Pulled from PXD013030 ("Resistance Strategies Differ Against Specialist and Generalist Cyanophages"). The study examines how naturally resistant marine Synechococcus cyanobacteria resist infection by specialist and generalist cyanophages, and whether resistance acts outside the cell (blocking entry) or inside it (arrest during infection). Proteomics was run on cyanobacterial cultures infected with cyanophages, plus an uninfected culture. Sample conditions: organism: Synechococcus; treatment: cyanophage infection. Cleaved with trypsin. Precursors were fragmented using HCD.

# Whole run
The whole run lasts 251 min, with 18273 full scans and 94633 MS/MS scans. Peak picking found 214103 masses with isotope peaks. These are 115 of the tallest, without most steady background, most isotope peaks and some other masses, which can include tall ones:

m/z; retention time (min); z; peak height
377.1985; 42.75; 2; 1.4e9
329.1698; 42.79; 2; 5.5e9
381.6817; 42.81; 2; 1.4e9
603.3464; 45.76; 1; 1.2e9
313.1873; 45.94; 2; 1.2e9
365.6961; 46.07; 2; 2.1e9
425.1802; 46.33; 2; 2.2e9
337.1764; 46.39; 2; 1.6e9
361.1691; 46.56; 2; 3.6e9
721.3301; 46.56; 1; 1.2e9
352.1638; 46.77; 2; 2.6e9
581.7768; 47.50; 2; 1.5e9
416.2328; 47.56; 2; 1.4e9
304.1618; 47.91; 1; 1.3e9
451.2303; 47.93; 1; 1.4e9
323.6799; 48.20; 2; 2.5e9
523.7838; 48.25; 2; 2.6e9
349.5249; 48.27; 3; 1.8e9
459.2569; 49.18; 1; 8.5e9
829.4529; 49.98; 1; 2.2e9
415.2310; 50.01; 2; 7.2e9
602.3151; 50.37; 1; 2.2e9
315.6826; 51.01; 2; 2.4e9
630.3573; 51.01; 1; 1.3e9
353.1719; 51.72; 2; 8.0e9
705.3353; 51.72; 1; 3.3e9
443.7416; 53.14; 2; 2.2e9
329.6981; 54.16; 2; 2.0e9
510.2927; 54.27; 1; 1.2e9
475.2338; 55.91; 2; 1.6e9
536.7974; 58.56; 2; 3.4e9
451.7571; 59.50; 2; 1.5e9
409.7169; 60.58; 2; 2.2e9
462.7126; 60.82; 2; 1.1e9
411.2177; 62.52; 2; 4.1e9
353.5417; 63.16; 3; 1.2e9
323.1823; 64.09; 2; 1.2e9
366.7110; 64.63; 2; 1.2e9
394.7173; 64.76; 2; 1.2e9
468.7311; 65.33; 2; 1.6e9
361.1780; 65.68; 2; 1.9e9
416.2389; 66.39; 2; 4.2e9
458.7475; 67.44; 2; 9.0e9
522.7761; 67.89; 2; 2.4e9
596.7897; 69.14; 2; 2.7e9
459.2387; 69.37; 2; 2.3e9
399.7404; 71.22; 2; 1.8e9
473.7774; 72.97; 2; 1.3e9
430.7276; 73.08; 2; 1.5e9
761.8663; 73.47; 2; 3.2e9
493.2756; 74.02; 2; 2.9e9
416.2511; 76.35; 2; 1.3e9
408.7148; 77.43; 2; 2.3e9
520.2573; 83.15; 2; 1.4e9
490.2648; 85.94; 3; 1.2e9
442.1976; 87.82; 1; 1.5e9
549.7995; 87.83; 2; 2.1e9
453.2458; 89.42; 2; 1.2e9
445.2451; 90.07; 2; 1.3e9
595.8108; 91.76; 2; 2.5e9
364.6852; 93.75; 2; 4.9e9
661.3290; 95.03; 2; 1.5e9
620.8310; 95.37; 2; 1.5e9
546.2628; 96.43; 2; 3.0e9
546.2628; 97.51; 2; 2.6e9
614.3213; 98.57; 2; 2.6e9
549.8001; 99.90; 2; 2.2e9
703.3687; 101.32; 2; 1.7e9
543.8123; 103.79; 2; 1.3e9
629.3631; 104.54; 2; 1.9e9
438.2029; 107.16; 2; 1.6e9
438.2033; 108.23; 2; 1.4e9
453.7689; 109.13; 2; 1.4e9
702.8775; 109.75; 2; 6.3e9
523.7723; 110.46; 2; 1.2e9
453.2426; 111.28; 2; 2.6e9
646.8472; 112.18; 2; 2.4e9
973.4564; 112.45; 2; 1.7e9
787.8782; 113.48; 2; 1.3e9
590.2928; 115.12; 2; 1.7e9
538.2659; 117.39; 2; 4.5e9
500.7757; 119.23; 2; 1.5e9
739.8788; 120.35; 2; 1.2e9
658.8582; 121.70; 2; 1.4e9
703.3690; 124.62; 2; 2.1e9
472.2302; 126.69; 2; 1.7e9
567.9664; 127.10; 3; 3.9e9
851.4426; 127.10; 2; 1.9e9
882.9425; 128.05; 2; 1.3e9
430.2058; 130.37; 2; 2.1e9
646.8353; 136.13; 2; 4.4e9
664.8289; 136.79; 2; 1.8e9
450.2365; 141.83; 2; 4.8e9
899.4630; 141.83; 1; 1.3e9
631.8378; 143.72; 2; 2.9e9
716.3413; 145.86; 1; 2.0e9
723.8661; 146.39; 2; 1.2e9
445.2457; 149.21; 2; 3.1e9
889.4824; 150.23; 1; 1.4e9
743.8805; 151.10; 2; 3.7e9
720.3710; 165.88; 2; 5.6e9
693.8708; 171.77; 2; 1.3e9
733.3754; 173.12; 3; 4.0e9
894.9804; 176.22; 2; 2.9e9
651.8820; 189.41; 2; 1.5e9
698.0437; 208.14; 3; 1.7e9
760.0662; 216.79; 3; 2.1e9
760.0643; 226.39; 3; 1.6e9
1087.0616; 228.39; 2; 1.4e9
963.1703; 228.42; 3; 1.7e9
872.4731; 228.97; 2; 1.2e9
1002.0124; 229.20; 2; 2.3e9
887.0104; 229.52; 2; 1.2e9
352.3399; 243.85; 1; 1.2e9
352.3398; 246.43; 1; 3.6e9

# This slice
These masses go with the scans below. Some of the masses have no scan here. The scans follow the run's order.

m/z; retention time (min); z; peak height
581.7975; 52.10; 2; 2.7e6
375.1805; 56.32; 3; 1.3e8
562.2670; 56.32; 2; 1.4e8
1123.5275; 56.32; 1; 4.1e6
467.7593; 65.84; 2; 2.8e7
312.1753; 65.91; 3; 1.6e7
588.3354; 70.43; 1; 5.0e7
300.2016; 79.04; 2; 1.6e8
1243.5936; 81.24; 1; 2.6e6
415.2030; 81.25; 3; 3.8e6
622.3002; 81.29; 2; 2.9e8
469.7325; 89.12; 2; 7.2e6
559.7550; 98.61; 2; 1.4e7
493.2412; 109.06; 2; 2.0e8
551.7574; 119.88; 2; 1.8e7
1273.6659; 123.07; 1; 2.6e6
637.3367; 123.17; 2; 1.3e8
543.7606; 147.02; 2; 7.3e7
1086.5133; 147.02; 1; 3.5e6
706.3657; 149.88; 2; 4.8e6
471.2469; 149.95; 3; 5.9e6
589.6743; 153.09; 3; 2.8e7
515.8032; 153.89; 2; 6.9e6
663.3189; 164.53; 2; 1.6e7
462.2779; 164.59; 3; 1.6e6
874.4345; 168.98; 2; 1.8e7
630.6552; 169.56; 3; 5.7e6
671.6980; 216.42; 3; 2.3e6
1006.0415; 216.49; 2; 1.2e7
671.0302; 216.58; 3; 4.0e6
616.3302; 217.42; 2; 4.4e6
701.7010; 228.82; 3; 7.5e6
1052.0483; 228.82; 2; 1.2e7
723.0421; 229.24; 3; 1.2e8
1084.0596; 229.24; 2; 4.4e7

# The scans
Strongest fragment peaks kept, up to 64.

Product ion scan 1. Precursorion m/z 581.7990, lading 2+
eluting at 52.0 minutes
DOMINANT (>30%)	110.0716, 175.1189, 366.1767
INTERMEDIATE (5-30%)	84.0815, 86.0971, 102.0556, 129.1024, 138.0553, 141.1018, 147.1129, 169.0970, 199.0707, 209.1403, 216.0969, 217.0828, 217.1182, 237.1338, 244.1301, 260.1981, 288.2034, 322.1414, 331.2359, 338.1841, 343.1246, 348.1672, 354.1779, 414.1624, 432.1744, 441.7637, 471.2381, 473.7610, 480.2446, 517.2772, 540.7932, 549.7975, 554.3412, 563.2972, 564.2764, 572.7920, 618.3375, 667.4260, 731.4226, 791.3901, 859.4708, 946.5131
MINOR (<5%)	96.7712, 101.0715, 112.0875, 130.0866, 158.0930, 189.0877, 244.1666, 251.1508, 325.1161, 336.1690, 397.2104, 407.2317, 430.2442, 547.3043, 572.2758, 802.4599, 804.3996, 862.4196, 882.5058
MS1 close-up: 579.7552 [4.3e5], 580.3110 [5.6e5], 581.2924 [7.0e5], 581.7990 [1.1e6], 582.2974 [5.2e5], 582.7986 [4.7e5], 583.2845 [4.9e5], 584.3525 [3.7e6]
Fragment ions: {"y(1)": 147.1129, "y(2)": 244.1666, "y(4)": 547.3043, "y(5)": 618.3375, "y(6)": 731.4226, "y(7)": 802.4599, "y(8)²⁺": 430.2442, "y(9)": 946.5131, "y(9)²⁺": 473.7610, "y(10)²⁺": 517.2772, "b(2)": 217.0828, "b(5)": 432.1744, "y(1)-H2O": 129.1024, "y(1)-NH3": 130.0866, "y(5)-CH4SO": 554.3412, "y(6)-CH4SO": 667.4260, "y(9)-CH4SO²⁺": 441.7637, "b(2)-H2O": 199.0707, "b(4)-H2O": 343.1246, "b(5)-H2O": 414.1624, "a(1)": 102.0556, "a(2)": 189.0877, "precursor-CH4SO²⁺": 549.7975, "precursor-H2O²⁺": 572.7920, "internal SGA": 216.0969, "immonium K-NH3": 84.0815, "immonium L/I": 86.0971, "immonium R-NH3": 112.0875}
Ranked matches:
1. ESSGAIAM[+15.9949]RPK 99%

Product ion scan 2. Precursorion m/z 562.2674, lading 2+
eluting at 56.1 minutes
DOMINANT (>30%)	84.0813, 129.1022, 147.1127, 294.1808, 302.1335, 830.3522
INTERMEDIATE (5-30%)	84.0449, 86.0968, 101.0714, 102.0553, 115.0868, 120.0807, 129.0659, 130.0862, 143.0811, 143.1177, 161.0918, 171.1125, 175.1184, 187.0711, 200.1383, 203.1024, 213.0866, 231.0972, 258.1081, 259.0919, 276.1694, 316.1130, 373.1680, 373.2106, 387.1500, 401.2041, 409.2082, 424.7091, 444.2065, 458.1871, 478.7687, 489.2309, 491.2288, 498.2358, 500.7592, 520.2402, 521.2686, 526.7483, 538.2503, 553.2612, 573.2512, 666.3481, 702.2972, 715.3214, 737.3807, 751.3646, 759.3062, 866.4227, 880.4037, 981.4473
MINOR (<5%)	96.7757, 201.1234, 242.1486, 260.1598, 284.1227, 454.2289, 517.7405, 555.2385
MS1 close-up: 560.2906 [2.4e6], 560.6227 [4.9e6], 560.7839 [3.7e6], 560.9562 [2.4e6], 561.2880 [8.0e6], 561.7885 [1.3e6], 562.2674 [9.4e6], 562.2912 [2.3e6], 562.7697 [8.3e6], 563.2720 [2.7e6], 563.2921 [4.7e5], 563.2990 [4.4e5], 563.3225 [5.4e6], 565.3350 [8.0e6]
Fragment ions: {"y(1)": 147.1127, "y(4)": 521.2686, "y(6)": 751.3646, "y(7)": 880.4037, "y(8)": 981.4473, "y(8)²⁺": 491.2288, "y(9)²⁺": 526.7483, "b(2)": 143.0811, "b(4)": 373.1680, "y(1)-H2O": 129.1022, "y(1)-NH3": 130.0862, "y(3)-NH3": 373.2106, "y(9)-H2O²⁺": 517.7405, "a(2)": 115.0868, "precursor-H2O²⁺": 553.2612, "immonium E-H2O": 84.0449, "immonium K-NH3": 84.0813, "immonium E": 102.0553}
Ranked matches:
1. AATETEMKDK 99%

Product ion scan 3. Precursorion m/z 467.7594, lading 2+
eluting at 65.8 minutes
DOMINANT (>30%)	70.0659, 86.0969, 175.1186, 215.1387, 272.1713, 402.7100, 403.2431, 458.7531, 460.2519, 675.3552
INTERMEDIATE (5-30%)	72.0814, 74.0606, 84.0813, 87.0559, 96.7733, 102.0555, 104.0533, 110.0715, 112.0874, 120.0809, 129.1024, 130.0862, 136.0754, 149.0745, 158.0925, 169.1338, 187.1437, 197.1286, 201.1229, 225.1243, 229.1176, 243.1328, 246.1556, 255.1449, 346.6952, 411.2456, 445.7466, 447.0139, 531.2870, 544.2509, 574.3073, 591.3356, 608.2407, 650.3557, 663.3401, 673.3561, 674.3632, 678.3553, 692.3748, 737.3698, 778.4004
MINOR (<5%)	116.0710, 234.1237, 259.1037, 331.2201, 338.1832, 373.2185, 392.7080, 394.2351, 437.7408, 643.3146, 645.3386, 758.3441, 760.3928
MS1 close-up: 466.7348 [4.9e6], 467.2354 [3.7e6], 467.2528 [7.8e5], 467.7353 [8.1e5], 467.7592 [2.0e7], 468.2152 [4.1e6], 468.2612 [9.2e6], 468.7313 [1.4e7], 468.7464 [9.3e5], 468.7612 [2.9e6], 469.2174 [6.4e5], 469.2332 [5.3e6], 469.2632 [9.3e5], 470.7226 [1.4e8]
Fragment ions: {"y(1)": 175.1186, "y(2)": 272.1713, "y(4)": 591.3356, "y(5)": 692.3748, "y(5)²⁺": 346.6952, "y(6)²⁺": 403.2431, "b(2)": 243.1328, "b(5)": 663.3401, "b(6)": 760.3928, "y(1)-NH3": 158.0925, "y(2)-NH3": 255.1449, "y(3)-NH3": 411.2456, "y(4)-NH3": 574.3073, "y(5)-H2O": 674.3632, "y(5)-NH3": 675.3552, "y(5)-NH3²⁺": 338.1832, "y(6)-H2O²⁺": 394.2351, "b(2)-H2O": 225.1243, "b(5)-H2O": 645.3386, "a(1)": 102.0555, "a(2)": 215.1387, "precursor-H2O²⁺": 458.7531, "immonium P": 70.0659, "immonium T": 74.0606, "immonium L/I": 86.0969, "immonium R-NH3": 112.0874, "immonium Y": 136.0754}
Ranked matches:
1. ELTYRPR 90%

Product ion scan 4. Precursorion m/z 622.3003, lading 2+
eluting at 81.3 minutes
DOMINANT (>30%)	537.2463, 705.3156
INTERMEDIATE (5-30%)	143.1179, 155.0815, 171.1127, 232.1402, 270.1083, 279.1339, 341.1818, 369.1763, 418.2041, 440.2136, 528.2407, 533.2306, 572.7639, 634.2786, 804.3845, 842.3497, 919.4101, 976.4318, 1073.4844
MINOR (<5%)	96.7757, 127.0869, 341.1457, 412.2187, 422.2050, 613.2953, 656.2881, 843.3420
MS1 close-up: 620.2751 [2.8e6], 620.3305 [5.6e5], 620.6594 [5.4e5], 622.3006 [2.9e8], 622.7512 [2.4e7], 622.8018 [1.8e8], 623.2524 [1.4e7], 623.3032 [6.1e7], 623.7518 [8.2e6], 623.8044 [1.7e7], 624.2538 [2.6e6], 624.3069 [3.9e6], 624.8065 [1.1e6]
Fragment ions: {"y(2)": 232.1402, "y(4)": 418.2041, "y(5)": 533.2306, "y(6)": 634.2786, "y(7)": 705.3156, "y(8)": 804.3845, "y(9)": 919.4101, "y(10)": 976.4318, "y(11)": 1073.4844, "y(11)²⁺": 537.2463, "y(12)²⁺": 572.7639, "b(2)": 171.1127, "b(5)": 440.2136, "y(11)-H2O²⁺": 528.2407, "b(5)-H2O": 422.2050, "a(2)": 143.1179, "a(5)": 412.2187, "precursor-H2O²⁺": 613.2953, "internal PG-CO": 127.0869, "internal PG": 155.0815, "internal PGD": 270.1083, "internal APGD": 341.1457, "internal PGDV": 369.1763}
Ranked matches:
1. VAPGDVATDADGR 99%

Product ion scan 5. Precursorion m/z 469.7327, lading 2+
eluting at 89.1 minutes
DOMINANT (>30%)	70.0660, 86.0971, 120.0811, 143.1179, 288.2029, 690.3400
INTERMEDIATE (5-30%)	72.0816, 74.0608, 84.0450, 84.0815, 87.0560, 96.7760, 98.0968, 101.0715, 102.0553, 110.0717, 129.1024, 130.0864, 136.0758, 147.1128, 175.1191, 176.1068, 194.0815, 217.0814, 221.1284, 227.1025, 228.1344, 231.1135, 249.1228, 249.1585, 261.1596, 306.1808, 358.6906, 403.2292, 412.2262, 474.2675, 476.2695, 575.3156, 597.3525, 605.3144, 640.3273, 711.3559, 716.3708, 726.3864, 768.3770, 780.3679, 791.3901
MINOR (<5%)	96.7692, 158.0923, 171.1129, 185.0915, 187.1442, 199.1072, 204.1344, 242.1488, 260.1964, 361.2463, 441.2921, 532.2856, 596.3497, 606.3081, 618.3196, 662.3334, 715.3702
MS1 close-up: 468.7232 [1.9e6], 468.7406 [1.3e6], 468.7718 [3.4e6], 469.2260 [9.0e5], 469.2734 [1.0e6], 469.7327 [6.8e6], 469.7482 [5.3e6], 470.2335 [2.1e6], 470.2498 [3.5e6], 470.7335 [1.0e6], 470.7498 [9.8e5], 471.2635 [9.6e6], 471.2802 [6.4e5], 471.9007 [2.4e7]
Fragment ions: {"y(1)": 175.1191, "y(2)": 288.2029, "y(3)": 403.2292, "y(4)": 474.2675, "y(5)": 575.3156, "y(6)": 690.3400, "y(7)": 791.3901, "b(2)": 249.1228, "y(1)-NH3": 158.0923, "b(2)-H2O": 231.1135, "a(2)": 221.1284, "internal TD": 217.0814, "immonium T": 74.0608, "immonium L/I": 86.0971, "immonium F": 120.0811}
Ranked matches:
1. FTDTADLR 99%

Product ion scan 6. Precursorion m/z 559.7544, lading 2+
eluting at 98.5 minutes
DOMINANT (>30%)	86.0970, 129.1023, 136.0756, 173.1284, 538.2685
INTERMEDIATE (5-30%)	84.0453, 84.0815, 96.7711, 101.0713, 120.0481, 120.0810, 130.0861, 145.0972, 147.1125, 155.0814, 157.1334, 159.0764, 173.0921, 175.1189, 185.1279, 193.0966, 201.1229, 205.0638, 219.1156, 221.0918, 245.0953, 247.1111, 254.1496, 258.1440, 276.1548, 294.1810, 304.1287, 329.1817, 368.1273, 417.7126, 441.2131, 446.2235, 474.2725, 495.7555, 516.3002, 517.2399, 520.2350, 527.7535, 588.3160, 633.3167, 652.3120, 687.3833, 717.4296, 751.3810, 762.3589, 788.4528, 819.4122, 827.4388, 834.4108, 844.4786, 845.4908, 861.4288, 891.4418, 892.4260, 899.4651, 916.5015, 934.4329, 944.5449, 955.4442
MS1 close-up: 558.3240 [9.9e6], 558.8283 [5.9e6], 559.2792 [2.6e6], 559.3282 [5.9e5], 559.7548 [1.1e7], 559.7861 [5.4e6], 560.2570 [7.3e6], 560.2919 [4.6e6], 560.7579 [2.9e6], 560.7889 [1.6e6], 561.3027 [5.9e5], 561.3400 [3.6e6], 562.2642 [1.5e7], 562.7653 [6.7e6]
Fragment ions: {"y(1)": 147.1125, "y(2)": 294.1810, "y(3)": 441.2131, "y(4)": 538.2685, "y(5)": 652.3120, "y(6)": 751.3810, "y(8)": 955.4442, "b(2)": 221.0918, "b(3)": 368.1273, "y(1)-H2O": 129.1023, "y(1)-NH3": 130.0861, "y(4)-CH4SO": 474.2725, "y(5)-CH4SO": 588.3160, "y(6)-CH4SO": 687.3833, "y(8)-CH4SO": 891.4418, "b(3)-CH4SO": 304.1287, "b(5)-CH4SO": 517.2399, "a(2)": 193.0966, "precursor-CH4SO²⁺": 527.7535, "immonium K-NH3": 84.0815, "immonium F": 120.0810, "immonium Y": 136.0756}
Ranked matches:
1. YGM[+15.9949]VNPM[+15.9949]FK 99%

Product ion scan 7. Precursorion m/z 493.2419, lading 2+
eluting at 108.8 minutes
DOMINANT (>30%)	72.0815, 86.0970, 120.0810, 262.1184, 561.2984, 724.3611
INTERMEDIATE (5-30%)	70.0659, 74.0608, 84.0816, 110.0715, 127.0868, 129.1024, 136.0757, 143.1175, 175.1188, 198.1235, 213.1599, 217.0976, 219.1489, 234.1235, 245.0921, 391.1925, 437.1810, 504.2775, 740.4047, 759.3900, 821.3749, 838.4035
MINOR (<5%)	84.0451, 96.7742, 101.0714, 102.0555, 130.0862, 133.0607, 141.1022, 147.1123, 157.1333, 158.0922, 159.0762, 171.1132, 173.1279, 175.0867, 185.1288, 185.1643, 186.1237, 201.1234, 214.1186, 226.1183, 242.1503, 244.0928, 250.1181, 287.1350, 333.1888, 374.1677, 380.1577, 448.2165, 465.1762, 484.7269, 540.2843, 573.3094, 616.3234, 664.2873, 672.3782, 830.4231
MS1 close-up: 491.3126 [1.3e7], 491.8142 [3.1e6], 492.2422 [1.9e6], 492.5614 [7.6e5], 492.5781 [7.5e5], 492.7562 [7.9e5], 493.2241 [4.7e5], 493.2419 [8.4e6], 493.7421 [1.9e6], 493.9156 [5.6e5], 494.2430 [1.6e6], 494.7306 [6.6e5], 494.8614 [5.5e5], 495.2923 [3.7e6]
Fragment ions: {"y(1)": 175.1188, "y(3)": 391.1925, "y(4)": 504.2775, "y(5)": 561.2984, "y(6)": 724.3611, "y(7)": 838.4035, "b(2)": 262.1184, "y(1)-NH3": 158.0922, "y(2)-NH3": 287.1350, "y(3)-NH3": 374.1677, "y(7)-NH3": 821.3749, "b(2)-NH3": 245.0921, "b(4)-NH3": 465.1762, "a(2)": 234.1235, "precursor-NH3²⁺": 484.7269, "internal GI-CO": 143.1175, "internal GI": 171.1132, "internal IS-CO": 173.1279, "internal IS": 201.1234, "internal NYGI": 448.2165, "immonium E-H2O": 84.0451, "immonium L/I": 86.0970, "immonium E": 102.0555, "immonium F": 120.0810, "immonium Y": 136.0757}
Ranked matches:
1. FNYGISER 65%
2. FNYGLSER 30%

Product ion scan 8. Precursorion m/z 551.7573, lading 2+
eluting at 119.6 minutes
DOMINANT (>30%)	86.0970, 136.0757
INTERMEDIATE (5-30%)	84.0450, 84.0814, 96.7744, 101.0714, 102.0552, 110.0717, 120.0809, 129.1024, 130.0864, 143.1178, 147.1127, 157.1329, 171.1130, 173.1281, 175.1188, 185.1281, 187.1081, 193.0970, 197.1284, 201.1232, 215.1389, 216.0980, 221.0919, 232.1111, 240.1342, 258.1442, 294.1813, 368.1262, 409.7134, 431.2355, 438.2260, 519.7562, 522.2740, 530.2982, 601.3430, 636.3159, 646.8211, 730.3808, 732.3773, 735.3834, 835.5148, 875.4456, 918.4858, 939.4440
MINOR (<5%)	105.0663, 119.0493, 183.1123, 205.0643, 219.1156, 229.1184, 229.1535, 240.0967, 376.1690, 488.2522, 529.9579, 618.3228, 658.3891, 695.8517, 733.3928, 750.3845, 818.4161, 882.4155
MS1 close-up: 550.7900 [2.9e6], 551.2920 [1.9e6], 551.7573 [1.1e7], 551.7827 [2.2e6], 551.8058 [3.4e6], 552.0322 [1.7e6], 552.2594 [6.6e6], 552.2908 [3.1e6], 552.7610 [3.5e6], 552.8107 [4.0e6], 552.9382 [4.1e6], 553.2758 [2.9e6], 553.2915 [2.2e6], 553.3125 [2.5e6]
Relative to scan 6, the neutral mass is about 15.99 Da lighter. Shared peaks include that scan's b(2), b(3), y(1) and y(2). Shifted by that mass: scan 6's y(4) to 522.2740, y(5) to 636.3159, y(6) to 735.3834, y(8) to 939.4440.
Fragment ions: {"y(1)": 147.1127, "y(2)": 294.1813, "y(4)": 522.2740, "y(5)": 636.3159, "y(6)": 735.3834, "y(7)": 882.4155, "y(8)": 939.4440, "b(2)": 221.0919, "b(3)": 368.1262, "y(1)-H2O": 129.1024, "y(1)-NH3": 130.0864, "y(8)-CH4SO": 875.4456, "a(2)": 193.0970, "precursor-CH4SO²⁺": 519.7562, "internal PMF": 376.1690, "immonium K-NH3": 84.0814, "immonium F": 120.0809, "immonium Y": 136.0757}
Ranked matches:
1. YGM[+15.9949]VNPMFK 99%

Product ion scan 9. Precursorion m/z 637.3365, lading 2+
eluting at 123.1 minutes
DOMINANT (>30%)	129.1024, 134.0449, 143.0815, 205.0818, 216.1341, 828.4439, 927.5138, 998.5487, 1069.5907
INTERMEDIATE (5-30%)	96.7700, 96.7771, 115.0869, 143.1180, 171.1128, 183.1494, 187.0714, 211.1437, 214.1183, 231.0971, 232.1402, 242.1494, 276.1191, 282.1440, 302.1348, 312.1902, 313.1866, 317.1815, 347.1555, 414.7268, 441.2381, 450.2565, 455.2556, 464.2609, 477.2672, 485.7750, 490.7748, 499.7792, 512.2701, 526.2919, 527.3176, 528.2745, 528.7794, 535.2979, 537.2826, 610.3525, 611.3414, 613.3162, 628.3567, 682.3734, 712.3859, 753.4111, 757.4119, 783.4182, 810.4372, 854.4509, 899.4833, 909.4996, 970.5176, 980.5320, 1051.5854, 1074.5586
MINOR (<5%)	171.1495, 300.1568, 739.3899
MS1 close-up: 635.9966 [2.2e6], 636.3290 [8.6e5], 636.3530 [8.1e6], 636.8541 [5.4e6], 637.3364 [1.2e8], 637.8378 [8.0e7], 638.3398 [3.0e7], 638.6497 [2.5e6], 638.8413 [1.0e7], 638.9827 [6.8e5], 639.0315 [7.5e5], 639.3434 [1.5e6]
Fragment ions: {"y(1)": 134.0449, "y(2)": 205.0818, "y(3)": 276.1191, "y(4)": 347.1555, "b(2)": 216.1341, "b(3)": 317.1815, "b(5)": 527.3176, "b(7)": 757.4119, "b(8)": 828.4439, "b(8)²⁺": 414.7268, "b(9)": 927.5138, "b(9)²⁺": 464.2609, "b(10)": 998.5487, "b(10)²⁺": 499.7792, "b(11)": 1069.5907, "b(11)²⁺": 535.2979, "y(2)-H2O": 187.0714, "b(3)-NH3": 300.1568, "b(6)-H2O": 610.3525, "b(6)-NH3": 611.3414, "b(8)-H2O": 810.4372, "b(9)-H2O": 909.4996, "b(9)-H2O²⁺": 455.2556, "b(10)-H2O": 980.5320, "b(10)-H2O²⁺": 490.7748, "b(11)-H2O": 1051.5854, "b(11)-H2O²⁺": 526.2919, "internal AA-CO": 115.0869, "internal AA": 143.0815, "internal AV-CO": 143.1180, "internal AV": 171.1128, "internal PL-CO": 183.1494, "internal PL": 211.1437, "internal AAA": 214.1183, "internal TE": 231.0971, "internal AVA": 242.1494, "internal TEA": 302.1348, "internal TPL": 312.1902, "internal AVAA": 313.1866, "internal PLTEA": 512.2701}
Ranked matches:
1. SKTPLTEAVAAAD 99%

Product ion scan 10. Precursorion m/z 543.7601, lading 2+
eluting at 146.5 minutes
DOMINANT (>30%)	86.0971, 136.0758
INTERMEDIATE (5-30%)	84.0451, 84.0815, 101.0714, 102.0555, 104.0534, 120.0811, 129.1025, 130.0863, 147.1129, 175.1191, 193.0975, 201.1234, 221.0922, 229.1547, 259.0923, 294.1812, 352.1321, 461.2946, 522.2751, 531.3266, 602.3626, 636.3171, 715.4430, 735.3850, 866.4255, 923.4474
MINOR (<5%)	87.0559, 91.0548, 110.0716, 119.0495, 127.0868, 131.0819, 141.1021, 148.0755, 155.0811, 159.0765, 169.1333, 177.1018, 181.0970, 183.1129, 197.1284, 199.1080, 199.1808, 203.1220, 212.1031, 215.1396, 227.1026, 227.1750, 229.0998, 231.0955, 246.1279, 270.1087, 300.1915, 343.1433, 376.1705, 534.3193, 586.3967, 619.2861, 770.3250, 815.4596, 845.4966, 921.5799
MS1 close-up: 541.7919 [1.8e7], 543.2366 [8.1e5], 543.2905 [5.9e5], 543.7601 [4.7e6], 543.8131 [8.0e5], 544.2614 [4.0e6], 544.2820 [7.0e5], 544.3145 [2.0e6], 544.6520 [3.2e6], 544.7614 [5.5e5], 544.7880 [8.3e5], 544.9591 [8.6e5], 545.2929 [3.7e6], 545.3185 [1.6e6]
Relative to scan 8, the neutral mass is about 15.99 Da lighter. The peaks in common include scan 8's b(2), y(1), y(2), y(4), y(5) and y(6). Shifted by that mass: that scan's b(3) to 352.1321, y(7) to 866.4255, y(8) to 923.4474.
Fragment ions: {"y(1)": 147.1129, "y(2)": 294.1812, "y(4)": 522.2751, "y(5)": 636.3171, "y(6)": 735.3850, "y(7)": 866.4255, "y(8)": 923.4474, "b(2)": 221.0922, "b(3)": 352.1321, "y(1)-H2O": 129.1025, "y(1)-NH3": 130.0863, "y(5)-NH3": 619.2861, "a(2)": 193.0975, "internal NP": 212.1031, "internal PM": 229.0998, "internal NPM": 343.1433, "internal PMF": 376.1705, "immonium K-NH3": 84.0815, "immonium N": 87.0559, "immonium M": 104.0534, "immonium F": 120.0811, "immonium Y": 136.0758}
Ranked matches:
1. YGMVNPMFK 99%

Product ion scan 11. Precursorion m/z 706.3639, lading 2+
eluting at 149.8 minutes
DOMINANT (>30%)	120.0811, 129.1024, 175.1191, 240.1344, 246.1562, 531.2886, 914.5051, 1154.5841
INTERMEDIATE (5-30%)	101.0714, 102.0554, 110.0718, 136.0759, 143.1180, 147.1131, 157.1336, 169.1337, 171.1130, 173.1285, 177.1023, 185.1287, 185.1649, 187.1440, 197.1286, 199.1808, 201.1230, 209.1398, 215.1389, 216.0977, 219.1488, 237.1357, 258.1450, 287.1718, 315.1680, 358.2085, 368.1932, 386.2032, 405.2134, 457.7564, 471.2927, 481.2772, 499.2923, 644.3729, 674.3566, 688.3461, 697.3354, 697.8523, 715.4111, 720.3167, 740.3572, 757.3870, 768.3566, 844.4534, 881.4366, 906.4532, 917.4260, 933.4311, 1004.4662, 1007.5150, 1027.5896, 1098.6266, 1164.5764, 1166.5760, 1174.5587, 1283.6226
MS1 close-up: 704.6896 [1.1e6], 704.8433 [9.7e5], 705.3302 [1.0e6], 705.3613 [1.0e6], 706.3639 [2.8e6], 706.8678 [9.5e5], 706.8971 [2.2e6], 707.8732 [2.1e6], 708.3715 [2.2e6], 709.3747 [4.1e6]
Fragment ions: {"y(1)": 175.1191, "y(2)": 246.1562, "y(5)": 531.2886, "y(6)": 644.3729, "y(7)": 715.4111, "y(7)²⁺": 358.2085, "y(8)": 844.4534, "y(9)": 1007.5150, "y(10)": 1154.5841, "y(11)": 1283.6226, "b(2)": 258.1450, "b(3)": 405.2134, "b(6)": 768.3566, "b(7)": 881.4366, "b(10)": 1166.5760, "b(2)-H2O": 240.1344, "a(6)": 740.3572, "precursor-NH3²⁺": 697.8523, "internal LG-CO": 143.1180, "internal AL-CO": 157.1336, "internal LG": 171.1130, "internal AL": 185.1287, "immonium E": 102.0554, "immonium F": 120.0811, "immonium Y": 136.0759}
Ranked matches:
1. KEFYEALGLDAR 99%

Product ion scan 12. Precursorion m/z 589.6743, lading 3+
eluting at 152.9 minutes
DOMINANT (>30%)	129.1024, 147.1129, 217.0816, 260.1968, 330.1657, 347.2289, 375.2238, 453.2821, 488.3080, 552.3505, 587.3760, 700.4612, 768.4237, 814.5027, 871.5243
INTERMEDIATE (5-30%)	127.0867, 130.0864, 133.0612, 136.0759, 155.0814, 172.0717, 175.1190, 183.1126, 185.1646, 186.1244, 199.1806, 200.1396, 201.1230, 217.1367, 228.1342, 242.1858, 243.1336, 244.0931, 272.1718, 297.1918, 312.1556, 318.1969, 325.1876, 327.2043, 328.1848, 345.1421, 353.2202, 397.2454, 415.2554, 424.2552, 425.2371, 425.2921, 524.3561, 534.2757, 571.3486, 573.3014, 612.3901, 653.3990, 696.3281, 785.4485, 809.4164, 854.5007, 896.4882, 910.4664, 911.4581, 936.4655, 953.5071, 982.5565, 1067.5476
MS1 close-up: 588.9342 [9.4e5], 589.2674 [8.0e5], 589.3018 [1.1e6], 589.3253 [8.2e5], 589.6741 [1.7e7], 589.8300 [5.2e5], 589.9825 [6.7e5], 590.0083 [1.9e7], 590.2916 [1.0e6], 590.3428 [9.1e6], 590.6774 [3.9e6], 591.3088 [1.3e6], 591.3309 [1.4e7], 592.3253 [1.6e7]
Fragment ions: no assignments
Ranked matches: no confident match

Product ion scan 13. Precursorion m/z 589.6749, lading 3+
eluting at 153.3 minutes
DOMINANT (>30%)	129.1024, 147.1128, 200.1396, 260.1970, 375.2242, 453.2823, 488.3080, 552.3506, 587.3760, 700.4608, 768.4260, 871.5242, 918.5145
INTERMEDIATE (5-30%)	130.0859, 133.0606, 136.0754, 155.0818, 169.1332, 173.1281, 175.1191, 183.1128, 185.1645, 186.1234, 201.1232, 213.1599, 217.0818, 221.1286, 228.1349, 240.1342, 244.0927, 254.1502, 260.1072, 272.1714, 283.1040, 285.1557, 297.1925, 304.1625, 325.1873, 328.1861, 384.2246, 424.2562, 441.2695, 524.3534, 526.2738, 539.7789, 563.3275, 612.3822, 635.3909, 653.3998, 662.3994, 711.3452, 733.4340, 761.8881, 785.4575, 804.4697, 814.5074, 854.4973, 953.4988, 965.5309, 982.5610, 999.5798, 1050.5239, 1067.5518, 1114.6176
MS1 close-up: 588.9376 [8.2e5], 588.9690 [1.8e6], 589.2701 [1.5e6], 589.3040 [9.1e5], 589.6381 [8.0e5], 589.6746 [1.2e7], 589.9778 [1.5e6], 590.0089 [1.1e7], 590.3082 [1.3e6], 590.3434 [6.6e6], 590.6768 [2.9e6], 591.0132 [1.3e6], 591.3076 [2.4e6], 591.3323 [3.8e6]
Fragment ions: no assignments
Ranked matches: not identified

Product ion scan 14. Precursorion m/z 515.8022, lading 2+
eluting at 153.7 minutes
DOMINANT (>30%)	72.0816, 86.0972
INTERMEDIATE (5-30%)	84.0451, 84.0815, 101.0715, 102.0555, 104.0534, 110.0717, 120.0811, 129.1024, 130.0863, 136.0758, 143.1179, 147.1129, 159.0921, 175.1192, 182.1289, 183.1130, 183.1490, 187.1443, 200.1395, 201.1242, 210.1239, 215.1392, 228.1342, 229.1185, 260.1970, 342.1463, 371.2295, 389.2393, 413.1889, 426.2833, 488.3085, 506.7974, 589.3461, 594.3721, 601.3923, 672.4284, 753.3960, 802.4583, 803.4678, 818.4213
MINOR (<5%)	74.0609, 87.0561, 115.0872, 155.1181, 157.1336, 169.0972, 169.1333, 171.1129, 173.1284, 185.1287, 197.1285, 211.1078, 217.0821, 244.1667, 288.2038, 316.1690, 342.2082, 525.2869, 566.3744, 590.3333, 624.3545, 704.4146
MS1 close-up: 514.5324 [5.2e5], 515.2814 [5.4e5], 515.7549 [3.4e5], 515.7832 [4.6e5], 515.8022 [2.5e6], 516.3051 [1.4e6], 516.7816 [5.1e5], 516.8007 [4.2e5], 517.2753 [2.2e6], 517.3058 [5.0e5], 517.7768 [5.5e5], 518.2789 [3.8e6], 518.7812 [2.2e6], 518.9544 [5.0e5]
Fragment ions: {"y(1)": 147.1129, "y(2)": 260.1970, "y(3)": 389.2393, "y(4)": 488.3085, "y(5)": 601.3923, "y(6)": 672.4284, "y(7)": 803.4678, "b(2)": 228.1342, "y(1)-H2O": 129.1024, "y(1)-NH3": 130.0863, "y(3)-H2O": 371.2295, "b(2)-H2O": 210.1239, "b(2)-NH3": 211.1078, "b(3)-NH3": 342.1463, "b(4)-NH3": 413.1889, "b(5)-H2O": 525.2869, "b(6)-H2O": 624.3545, "b(7)-H2O": 753.3960, "a(1)": 101.0715, "a(2)": 200.1395, "precursor-H2O²⁺": 506.7974, "internal AL-CO": 157.1336, "internal AL": 185.1287, "internal VE-CO": 201.1242, "internal VE": 229.1185, "internal MAL": 316.1690, "immonium V": 72.0816, "immonium E-H2O": 84.0451, "immonium K-NH3": 84.0815, "immonium L/I": 86.0972, "immonium E": 102.0555, "immonium M": 104.0534}
Ranked matches:
1. QVMALVELK 99%

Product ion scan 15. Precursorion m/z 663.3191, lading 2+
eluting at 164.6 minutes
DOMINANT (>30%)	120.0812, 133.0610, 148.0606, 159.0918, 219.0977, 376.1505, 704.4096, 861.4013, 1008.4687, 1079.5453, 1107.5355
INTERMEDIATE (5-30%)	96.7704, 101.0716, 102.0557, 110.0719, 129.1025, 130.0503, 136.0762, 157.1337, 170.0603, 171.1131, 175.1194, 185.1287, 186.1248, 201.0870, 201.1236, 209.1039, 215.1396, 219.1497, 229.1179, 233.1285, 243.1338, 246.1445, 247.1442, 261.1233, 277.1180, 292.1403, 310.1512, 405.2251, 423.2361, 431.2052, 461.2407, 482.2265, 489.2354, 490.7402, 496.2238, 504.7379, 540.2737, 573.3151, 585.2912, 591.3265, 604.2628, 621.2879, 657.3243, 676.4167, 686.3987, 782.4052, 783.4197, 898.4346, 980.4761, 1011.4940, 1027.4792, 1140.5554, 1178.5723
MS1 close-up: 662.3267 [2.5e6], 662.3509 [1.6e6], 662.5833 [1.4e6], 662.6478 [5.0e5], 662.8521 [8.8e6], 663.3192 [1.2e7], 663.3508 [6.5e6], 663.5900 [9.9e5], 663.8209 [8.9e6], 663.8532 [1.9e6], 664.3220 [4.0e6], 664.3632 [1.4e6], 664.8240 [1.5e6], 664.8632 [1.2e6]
Fragment ions: {"y(1)": 148.0606, "y(2)": 219.0977, "y(8)": 1011.4940, "b(4)": 585.2912, "b(6)": 861.4013, "b(6)²⁺": 431.2052, "b(7)": 1008.4687, "b(7)²⁺": 504.7379, "b(8)": 1107.5355, "b(9)": 1178.5723, "y(1)-H2O": 130.0503, "y(2)-H2O": 201.0870, "b(7)-NH3²⁺": 496.2238, "a(7)": 980.4761, "a(8)": 1079.5453, "immonium Q": 101.0716, "immonium E": 102.0557, "immonium F": 120.0812, "immonium W": 159.0918}
Ranked matches:
1. WQNRFEFVAE 99%

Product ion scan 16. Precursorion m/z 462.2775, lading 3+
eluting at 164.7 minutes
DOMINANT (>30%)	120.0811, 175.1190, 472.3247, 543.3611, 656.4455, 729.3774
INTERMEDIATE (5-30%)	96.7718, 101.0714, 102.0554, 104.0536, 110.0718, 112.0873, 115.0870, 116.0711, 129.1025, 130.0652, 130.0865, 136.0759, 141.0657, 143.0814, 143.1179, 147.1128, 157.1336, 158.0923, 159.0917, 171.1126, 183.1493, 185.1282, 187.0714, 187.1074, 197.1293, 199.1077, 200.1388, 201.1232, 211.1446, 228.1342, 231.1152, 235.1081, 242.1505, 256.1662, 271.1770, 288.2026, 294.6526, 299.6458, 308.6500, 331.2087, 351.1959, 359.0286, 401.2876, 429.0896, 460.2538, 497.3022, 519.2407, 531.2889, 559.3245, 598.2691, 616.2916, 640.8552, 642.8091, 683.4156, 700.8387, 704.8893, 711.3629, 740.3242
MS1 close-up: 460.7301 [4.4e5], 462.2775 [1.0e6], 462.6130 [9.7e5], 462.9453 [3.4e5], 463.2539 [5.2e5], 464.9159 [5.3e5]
Fragment ions: {"y(1)": 175.1190, "y(2)": 288.2026, "y(3)": 401.2876, "y(4)": 472.3247, "y(5)": 543.3611, "y(6)": 656.4455, "b(5)": 519.2407, "b(6)": 616.2916, "b(6)²⁺": 308.6500, "b(7)": 729.3774, "y(1)-NH3": 158.0923, "y(2)-NH3": 271.1770, "b(6)-H2O²⁺": 299.6458, "b(7)-H2O": 711.3629, "internal AA-CO": 115.0870, "internal AA": 143.0814, "internal IA-CO": 157.1336, "internal PI-CO": 183.1493, "internal IA": 185.1282, "internal PI": 211.1446, "internal IAA": 256.1662, "immonium R-NH3": 112.0873}
Ranked matches:
1. TSKDSPIIAALIR 99%

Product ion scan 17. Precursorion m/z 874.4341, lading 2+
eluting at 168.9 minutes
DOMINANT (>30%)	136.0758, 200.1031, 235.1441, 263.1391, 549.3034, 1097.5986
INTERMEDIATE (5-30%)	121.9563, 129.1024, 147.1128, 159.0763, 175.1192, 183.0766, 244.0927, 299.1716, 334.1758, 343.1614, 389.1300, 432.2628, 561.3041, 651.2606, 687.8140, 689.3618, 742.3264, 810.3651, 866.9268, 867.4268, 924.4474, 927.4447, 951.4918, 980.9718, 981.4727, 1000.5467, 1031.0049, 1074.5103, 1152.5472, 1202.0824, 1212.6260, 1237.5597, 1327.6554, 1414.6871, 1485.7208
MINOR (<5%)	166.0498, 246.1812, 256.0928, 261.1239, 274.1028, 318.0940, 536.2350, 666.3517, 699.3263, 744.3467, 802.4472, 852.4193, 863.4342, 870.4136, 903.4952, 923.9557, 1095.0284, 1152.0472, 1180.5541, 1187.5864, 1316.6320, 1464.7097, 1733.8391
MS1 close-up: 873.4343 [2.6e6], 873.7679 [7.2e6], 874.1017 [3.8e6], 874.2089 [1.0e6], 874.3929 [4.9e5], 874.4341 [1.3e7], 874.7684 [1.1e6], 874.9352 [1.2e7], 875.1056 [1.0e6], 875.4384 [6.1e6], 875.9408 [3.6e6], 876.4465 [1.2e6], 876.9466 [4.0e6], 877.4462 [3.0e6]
Fragment ions: {"y(1)": 147.1128, "y(2)": 246.1812, "y(3)": 432.2628, "y(5)": 689.3618, "y(6)": 802.4472, "y(7)": 903.4952, "y(8)": 1000.5467, "y(9)": 1097.5986, "y(9)²⁺": 549.3034, "y(10)": 1212.6260, "y(11)": 1327.6554, "y(12)": 1414.6871, "y(13)": 1485.7208, "b(2)": 263.1391, "b(3)": 334.1758, "b(5)": 536.2350, "b(6)": 651.2606, "y(1)-H2O": 129.1024, "y(12)-NH3²⁺": 699.3263, "a(2)": 235.1441, "internal AS": 159.0763, "internal ASD-H2O": 256.0928, "internal ASD": 274.1028, "internal SDD": 318.0940, "internal ASDD": 389.1300, "immonium Y": 136.0758}
Ranked matches:
1. YVASDDPPTIEQWVK 98%

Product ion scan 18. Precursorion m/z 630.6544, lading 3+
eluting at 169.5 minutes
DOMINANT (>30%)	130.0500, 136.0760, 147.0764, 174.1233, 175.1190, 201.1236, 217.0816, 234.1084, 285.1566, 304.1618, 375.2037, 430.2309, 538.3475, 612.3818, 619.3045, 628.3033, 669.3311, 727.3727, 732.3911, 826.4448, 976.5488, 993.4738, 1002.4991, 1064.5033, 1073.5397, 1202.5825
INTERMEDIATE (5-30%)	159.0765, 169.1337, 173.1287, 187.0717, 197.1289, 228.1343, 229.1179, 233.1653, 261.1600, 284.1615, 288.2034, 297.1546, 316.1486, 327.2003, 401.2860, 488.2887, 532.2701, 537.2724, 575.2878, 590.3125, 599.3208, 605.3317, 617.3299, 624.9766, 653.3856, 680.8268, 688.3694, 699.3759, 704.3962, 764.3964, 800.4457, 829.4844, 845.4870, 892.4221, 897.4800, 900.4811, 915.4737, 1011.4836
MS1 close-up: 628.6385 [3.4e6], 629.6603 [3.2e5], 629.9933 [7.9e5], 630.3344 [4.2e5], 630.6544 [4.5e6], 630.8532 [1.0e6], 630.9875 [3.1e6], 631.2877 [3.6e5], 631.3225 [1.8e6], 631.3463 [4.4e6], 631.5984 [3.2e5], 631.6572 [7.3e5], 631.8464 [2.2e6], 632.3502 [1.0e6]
Fragment ions: {"y(1)": 175.1190, "y(2)": 304.1618, "y(4)": 532.2701, "y(5)": 619.3045, "y(6)": 732.3911, "y(7)": 892.4221, "y(8)": 993.4738, "y(9)": 1064.5033, "b(5)": 628.3033, "b(6)": 727.3727, "b(7)": 826.4448, "b(8)": 897.4800, "a(6)": 699.3759, "precursor-NH3³⁺": 624.9766, "internal SLD": 316.1486, "internal QVV": 327.2003}
Ranked matches:
1. RDDLQVVATC[+57.0215]LSLDER 99%

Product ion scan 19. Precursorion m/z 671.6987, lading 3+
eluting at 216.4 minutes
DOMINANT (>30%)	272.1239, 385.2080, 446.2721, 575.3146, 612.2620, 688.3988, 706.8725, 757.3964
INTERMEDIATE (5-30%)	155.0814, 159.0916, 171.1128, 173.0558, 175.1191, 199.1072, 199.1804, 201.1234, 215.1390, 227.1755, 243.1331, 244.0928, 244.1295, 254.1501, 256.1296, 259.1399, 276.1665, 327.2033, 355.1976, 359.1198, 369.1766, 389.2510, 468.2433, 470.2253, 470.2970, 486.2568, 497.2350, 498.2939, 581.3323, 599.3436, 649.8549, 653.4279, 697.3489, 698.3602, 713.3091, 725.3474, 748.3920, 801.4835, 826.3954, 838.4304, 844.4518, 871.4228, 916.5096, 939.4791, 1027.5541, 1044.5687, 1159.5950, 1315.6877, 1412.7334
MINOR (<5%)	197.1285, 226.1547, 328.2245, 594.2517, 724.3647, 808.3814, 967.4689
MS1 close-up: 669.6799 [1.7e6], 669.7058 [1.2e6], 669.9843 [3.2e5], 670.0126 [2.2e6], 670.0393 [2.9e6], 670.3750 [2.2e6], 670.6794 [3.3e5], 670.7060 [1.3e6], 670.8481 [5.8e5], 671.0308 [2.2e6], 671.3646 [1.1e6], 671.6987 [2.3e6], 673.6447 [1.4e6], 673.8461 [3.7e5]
Fragment ions: {"y(1)": 175.1191, "y(2)": 276.1665, "y(3)": 389.2510, "y(4)": 446.2721, "y(5)": 575.3146, "y(6)": 688.3988, "y(7)": 801.4835, "y(8)": 916.5096, "y(9)": 1044.5687, "y(10)": 1159.5950, "y(12)": 1315.6877, "y(13)": 1412.7334, "y(13)²⁺": 706.8725, "y(14)²⁺": 757.3964, "b(2)": 173.0558, "b(3)": 272.1239, "b(4)": 385.2080, "b(5)": 498.2939, "b(6)": 599.3436, "y(2)-NH3": 259.1399, "y(13)-NH3²⁺": 698.3602, "y(14)-H2O²⁺": 748.3920, "b(6)-H2O": 581.3323, "a(3)": 244.1295, "a(5)": 470.2970, "internal PG": 155.0814, "internal GI": 171.1128, "internal IT-H2O": 197.1285, "internal TP": 199.1072, "internal LI-CO": 199.1804, "internal IT": 215.1390, "internal LI": 227.1755, "internal LE": 243.1331, "internal DQ": 244.0928, "internal PGV": 254.1501, "internal TPG": 256.1296, "internal LIT": 328.2245, "internal TPGV": 355.1976, "internal DQD": 359.1198, "internal PGVD": 369.1766, "internal PGVDQ": 497.2350, "internal PGVDQD": 612.2620}
Ranked matches:
1. DGVLITPGVDQDILEGITR picked at isotope +2 99%

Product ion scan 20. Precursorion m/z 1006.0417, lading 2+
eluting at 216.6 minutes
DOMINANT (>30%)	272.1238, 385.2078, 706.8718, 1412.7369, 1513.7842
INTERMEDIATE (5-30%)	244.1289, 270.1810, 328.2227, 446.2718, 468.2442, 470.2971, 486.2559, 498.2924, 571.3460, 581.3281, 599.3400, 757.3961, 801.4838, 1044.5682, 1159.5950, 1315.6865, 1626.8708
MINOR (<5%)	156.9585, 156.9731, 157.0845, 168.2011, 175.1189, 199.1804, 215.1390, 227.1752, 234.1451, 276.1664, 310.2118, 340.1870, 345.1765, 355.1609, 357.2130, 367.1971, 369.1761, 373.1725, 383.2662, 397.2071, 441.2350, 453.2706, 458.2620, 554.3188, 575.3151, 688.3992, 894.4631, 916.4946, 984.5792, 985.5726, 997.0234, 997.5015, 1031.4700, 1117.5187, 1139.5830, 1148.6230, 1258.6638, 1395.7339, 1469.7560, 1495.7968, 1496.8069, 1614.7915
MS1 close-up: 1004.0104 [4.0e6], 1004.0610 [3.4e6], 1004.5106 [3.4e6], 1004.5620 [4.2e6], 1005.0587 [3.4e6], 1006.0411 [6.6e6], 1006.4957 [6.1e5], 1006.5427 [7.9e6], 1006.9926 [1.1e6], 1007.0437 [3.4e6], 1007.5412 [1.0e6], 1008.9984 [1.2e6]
Fragment ions: {"y(1)": 175.1189, "y(2)": 276.1664, "y(4)": 446.2718, "y(5)": 575.3151, "y(6)": 688.3992, "y(7)": 801.4838, "y(9)": 1044.5682, "y(10)": 1159.5950, "y(11)": 1258.6638, "y(12)": 1315.6865, "y(13)": 1412.7369, "y(13)²⁺": 706.8718, "y(14)": 1513.7842, "y(14)²⁺": 757.3961, "y(15)": 1626.8708, "b(3)": 272.1238, "b(4)": 385.2078, "b(5)": 498.2924, "b(6)": 599.3400, "b(4)-H2O": 367.1971, "b(6)-H2O": 581.3281, "a(3)": 244.1289, "a(4)": 357.2130, "a(5)": 470.2971, "a(6)": 571.3460, "internal LI-CO": 199.1804, "internal IT": 215.1390, "internal LI": 227.1752, "internal GVL": 270.1810, "internal LIT-H2O": 310.2118, "internal LIT": 328.2227, "internal PGVD": 369.1761, "internal GVLI": 383.2662}
Ranked matches:
1. DGVLITPGVDQDILEGITR 99%

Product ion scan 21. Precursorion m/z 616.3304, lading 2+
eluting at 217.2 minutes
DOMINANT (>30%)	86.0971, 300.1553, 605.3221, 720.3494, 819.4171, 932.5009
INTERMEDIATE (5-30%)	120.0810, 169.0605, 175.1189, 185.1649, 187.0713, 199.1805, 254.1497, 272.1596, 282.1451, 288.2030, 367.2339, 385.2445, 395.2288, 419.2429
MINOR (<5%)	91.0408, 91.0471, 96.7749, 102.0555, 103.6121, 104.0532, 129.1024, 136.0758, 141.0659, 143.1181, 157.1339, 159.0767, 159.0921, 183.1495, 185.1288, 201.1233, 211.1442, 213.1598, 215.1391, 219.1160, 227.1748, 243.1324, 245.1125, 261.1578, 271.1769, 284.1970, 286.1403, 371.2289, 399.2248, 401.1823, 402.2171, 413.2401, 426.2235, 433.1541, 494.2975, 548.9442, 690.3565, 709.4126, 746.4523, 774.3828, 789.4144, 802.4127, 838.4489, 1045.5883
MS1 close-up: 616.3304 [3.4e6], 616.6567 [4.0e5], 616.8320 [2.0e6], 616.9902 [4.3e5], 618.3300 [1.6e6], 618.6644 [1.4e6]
Fragment ions: {"y(1)": 175.1189, "y(2)": 288.2030, "y(3)": 419.2429, "y(4)": 605.3221, "y(5)": 720.3494, "y(6)": 819.4171, "y(7)": 932.5009, "y(8)": 1045.5883, "b(2)": 187.0713, "b(3)": 300.1553, "b(4)": 413.2401, "y(2)-NH3": 271.1769, "y(3)-NH3": 402.2171, "b(2)-H2O": 169.0605, "b(3)-H2O": 282.1451, "b(4)-H2O": 395.2288, "b(5)-H2O": 494.2975, "a(1)": 102.0555, "a(2)": 159.0767, "a(3)": 272.1596, "a(4)": 385.2445, "internal IV-CO": 185.1649, "internal LI-CO": 199.1805, "internal IV": 213.1598, "internal LI": 227.1748, "internal GLI": 284.1970, "internal VDW": 401.1823, "internal DWM": 433.1541, "immonium L/I": 86.0971, "immonium M": 104.0532, "immonium W": 159.0921}
Ranked matches:
1. EGLIVDWMLR 99%

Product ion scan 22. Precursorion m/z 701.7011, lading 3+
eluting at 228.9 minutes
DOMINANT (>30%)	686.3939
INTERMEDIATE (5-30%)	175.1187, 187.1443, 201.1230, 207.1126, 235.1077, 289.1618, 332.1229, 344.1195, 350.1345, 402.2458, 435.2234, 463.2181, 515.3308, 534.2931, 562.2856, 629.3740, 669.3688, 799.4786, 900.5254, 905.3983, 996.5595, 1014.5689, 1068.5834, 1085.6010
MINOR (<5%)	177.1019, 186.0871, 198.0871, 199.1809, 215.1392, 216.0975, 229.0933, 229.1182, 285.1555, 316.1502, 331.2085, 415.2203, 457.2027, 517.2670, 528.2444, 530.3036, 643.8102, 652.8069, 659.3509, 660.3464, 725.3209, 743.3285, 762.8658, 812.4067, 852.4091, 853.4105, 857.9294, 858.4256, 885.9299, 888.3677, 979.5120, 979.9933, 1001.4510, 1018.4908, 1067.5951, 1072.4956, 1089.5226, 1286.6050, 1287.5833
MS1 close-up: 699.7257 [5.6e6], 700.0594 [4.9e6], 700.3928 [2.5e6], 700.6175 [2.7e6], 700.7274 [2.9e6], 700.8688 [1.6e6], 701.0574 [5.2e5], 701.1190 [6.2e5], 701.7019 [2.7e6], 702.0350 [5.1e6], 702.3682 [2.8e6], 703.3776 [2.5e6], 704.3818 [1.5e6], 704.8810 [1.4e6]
Fragment ions: {"y(1)": 175.1187, "y(2)": 289.1618, "y(3)": 402.2458, "y(4)": 515.3308, "y(5)": 629.3740, "y(6)": 686.3939, "y(7)": 799.4786, "y(8)": 900.5254, "y(9)": 1014.5689, "y(10)": 1085.6010, "b(2)": 235.1077, "b(3)": 350.1345, "b(4)": 463.2181, "b(5)": 562.2856, "b(8)": 905.3983, "b(9)": 1018.4908, "b(10)": 1089.5226, "y(6)-NH3": 669.3688, "y(9)-H2O": 996.5595, "y(10)-H2O": 1067.5951, "y(10)-NH3": 1068.5834, "b(3)-H2O": 332.1229, "b(8)-NH3": 888.3677, "b(9)-NH3": 1001.4510, "b(10)-NH3": 1072.4956, "b(12)-H2O": 1286.6050, "b(12)-NH3": 1287.5833, "a(2)": 207.1126, "a(4)": 435.2234, "a(5)": 534.2931, "internal AN": 186.0871, "internal TI-CO": 187.1443, "internal NT-H2O": 198.0871, "internal DL-CO": 201.1230, "internal TI": 215.1392, "internal NT": 216.0975, "internal NN": 229.0933, "internal DL": 229.1182, "internal IGN": 285.1555, "internal SDL": 316.1502, "internal NND": 344.1195, "internal SDLV": 415.2203, "internal NNDL": 457.2027}
Ranked matches:
1. FSDLVNNDLANTIGNLLNR 99%

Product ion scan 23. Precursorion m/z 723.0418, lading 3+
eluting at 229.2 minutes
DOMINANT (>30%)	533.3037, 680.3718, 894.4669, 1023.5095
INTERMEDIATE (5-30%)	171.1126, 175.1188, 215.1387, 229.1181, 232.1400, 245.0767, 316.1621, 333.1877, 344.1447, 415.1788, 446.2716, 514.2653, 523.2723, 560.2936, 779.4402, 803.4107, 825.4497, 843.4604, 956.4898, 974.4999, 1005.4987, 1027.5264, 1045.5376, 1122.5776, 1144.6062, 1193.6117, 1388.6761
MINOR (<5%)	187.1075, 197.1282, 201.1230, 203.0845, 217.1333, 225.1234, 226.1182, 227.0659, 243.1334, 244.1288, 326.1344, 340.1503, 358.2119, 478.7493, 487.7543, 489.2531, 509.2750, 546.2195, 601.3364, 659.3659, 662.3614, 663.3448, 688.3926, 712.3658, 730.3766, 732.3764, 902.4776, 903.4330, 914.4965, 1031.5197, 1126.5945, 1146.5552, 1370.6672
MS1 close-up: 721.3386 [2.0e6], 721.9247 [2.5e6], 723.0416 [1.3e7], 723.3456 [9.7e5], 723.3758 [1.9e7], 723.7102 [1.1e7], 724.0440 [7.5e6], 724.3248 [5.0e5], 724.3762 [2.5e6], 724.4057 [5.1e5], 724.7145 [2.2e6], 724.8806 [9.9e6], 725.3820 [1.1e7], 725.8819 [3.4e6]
Fragment ions: {"y(1)": 175.1188, "y(2)": 232.1400, "y(3)": 333.1877, "y(4)": 446.2716, "y(5)": 533.3037, "y(6)": 680.3718, "y(7)": 779.4402, "y(8)": 894.4669, "y(9)": 1023.5095, "y(10)": 1122.5776, "y(11)": 1193.6117, "b(2)": 243.1334, "b(6)": 730.3766, "b(7)": 843.4604, "b(8)": 974.4999, "b(8)²⁺": 487.7543, "b(9)": 1045.5376, "b(9)²⁺": 523.2723, "b(10)": 1144.6062, "b(12)": 1388.6761, "y(3)-NH3": 316.1621, "y(6)-H2O": 662.3614, "y(6)-NH3": 663.3448, "y(9)-H2O": 1005.4987, "b(2)-H2O": 225.1234, "b(3)-H2O": 340.1503, "b(6)-H2O": 712.3658, "b(7)-H2O": 825.4497, "b(8)-H2O": 956.4898, "b(8)-H2O²⁺": 478.7493, "b(9)-H2O": 1027.5264, "b(9)-H2O²⁺": 514.2653, "b(10)-H2O": 1126.5945, "b(12)-H2O": 1370.6672, "a(2)": 215.1387, "internal AV": 171.1126, "internal SI": 201.1230, "internal MA": 203.0845, "internal ED-H2O": 227.0659, "internal ID": 229.1181, "internal DK": 244.1288, "internal ED": 245.0767, "internal VED-H2O": 326.1344, "internal VED": 344.1447, "internal PFL": 358.2119, "internal AVED": 415.1788, "internal PFLM": 489.2531, "internal PFLMA": 560.2936}
Ranked matches:
1. EIDKPFLMAVEDVFSITGR 99%

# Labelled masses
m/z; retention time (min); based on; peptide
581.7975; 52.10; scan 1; ESSGAIAM[+15.9949]RPK
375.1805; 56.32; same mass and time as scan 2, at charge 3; AATETEMKDK
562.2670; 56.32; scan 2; AATETEMKDK
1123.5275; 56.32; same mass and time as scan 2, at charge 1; AATETEMKDK
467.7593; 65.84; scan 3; ELTYRPR
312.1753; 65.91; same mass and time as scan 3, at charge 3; ELTYRPR
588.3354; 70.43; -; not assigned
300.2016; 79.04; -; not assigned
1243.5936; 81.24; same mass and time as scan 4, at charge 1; VAPGDVATDADGR
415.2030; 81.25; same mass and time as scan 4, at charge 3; VAPGDVATDADGR
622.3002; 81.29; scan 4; VAPGDVATDADGR
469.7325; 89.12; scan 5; FTDTADLR
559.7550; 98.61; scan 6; YGM[+15.9949]VNPM[+15.9949]FK
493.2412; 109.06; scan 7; FNYGISER (I or L uncertain)
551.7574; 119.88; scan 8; YGM[+15.9949]VNPMFK
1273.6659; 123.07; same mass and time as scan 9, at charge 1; SKTPLTEAVAAAD
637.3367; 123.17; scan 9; SKTPLTEAVAAAD
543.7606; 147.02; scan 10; YGMVNPMFK
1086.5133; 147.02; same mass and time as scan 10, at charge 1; YGMVNPMFK
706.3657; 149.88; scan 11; KEFYEALGLDAR
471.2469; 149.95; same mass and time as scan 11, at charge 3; KEFYEALGLDAR
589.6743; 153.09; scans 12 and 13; not assigned
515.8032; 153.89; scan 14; QVMALVELK
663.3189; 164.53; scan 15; WQNRFEFVAE
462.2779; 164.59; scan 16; TSKDSPIIAALIR
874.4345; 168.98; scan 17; YVASDDPPTIEQWVK
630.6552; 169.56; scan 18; RDDLQVVATC[+57.0215]LSLDER
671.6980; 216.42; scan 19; DGVLITPGVDQDILEGITR picked at isotope +2
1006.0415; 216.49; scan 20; DGVLITPGVDQDILEGITR
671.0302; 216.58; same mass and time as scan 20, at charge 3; DGVLITPGVDQDILEGITR
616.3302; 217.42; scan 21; EGLIVDWMLR
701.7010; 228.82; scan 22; FSDLVNNDLANTIGNLLNR
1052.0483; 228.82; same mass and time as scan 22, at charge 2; FSDLVNNDLANTIGNLLNR
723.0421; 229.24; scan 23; EIDKPFLMAVEDVFSITGR
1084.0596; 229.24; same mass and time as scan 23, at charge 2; EIDKPFLMAVEDVFSITGR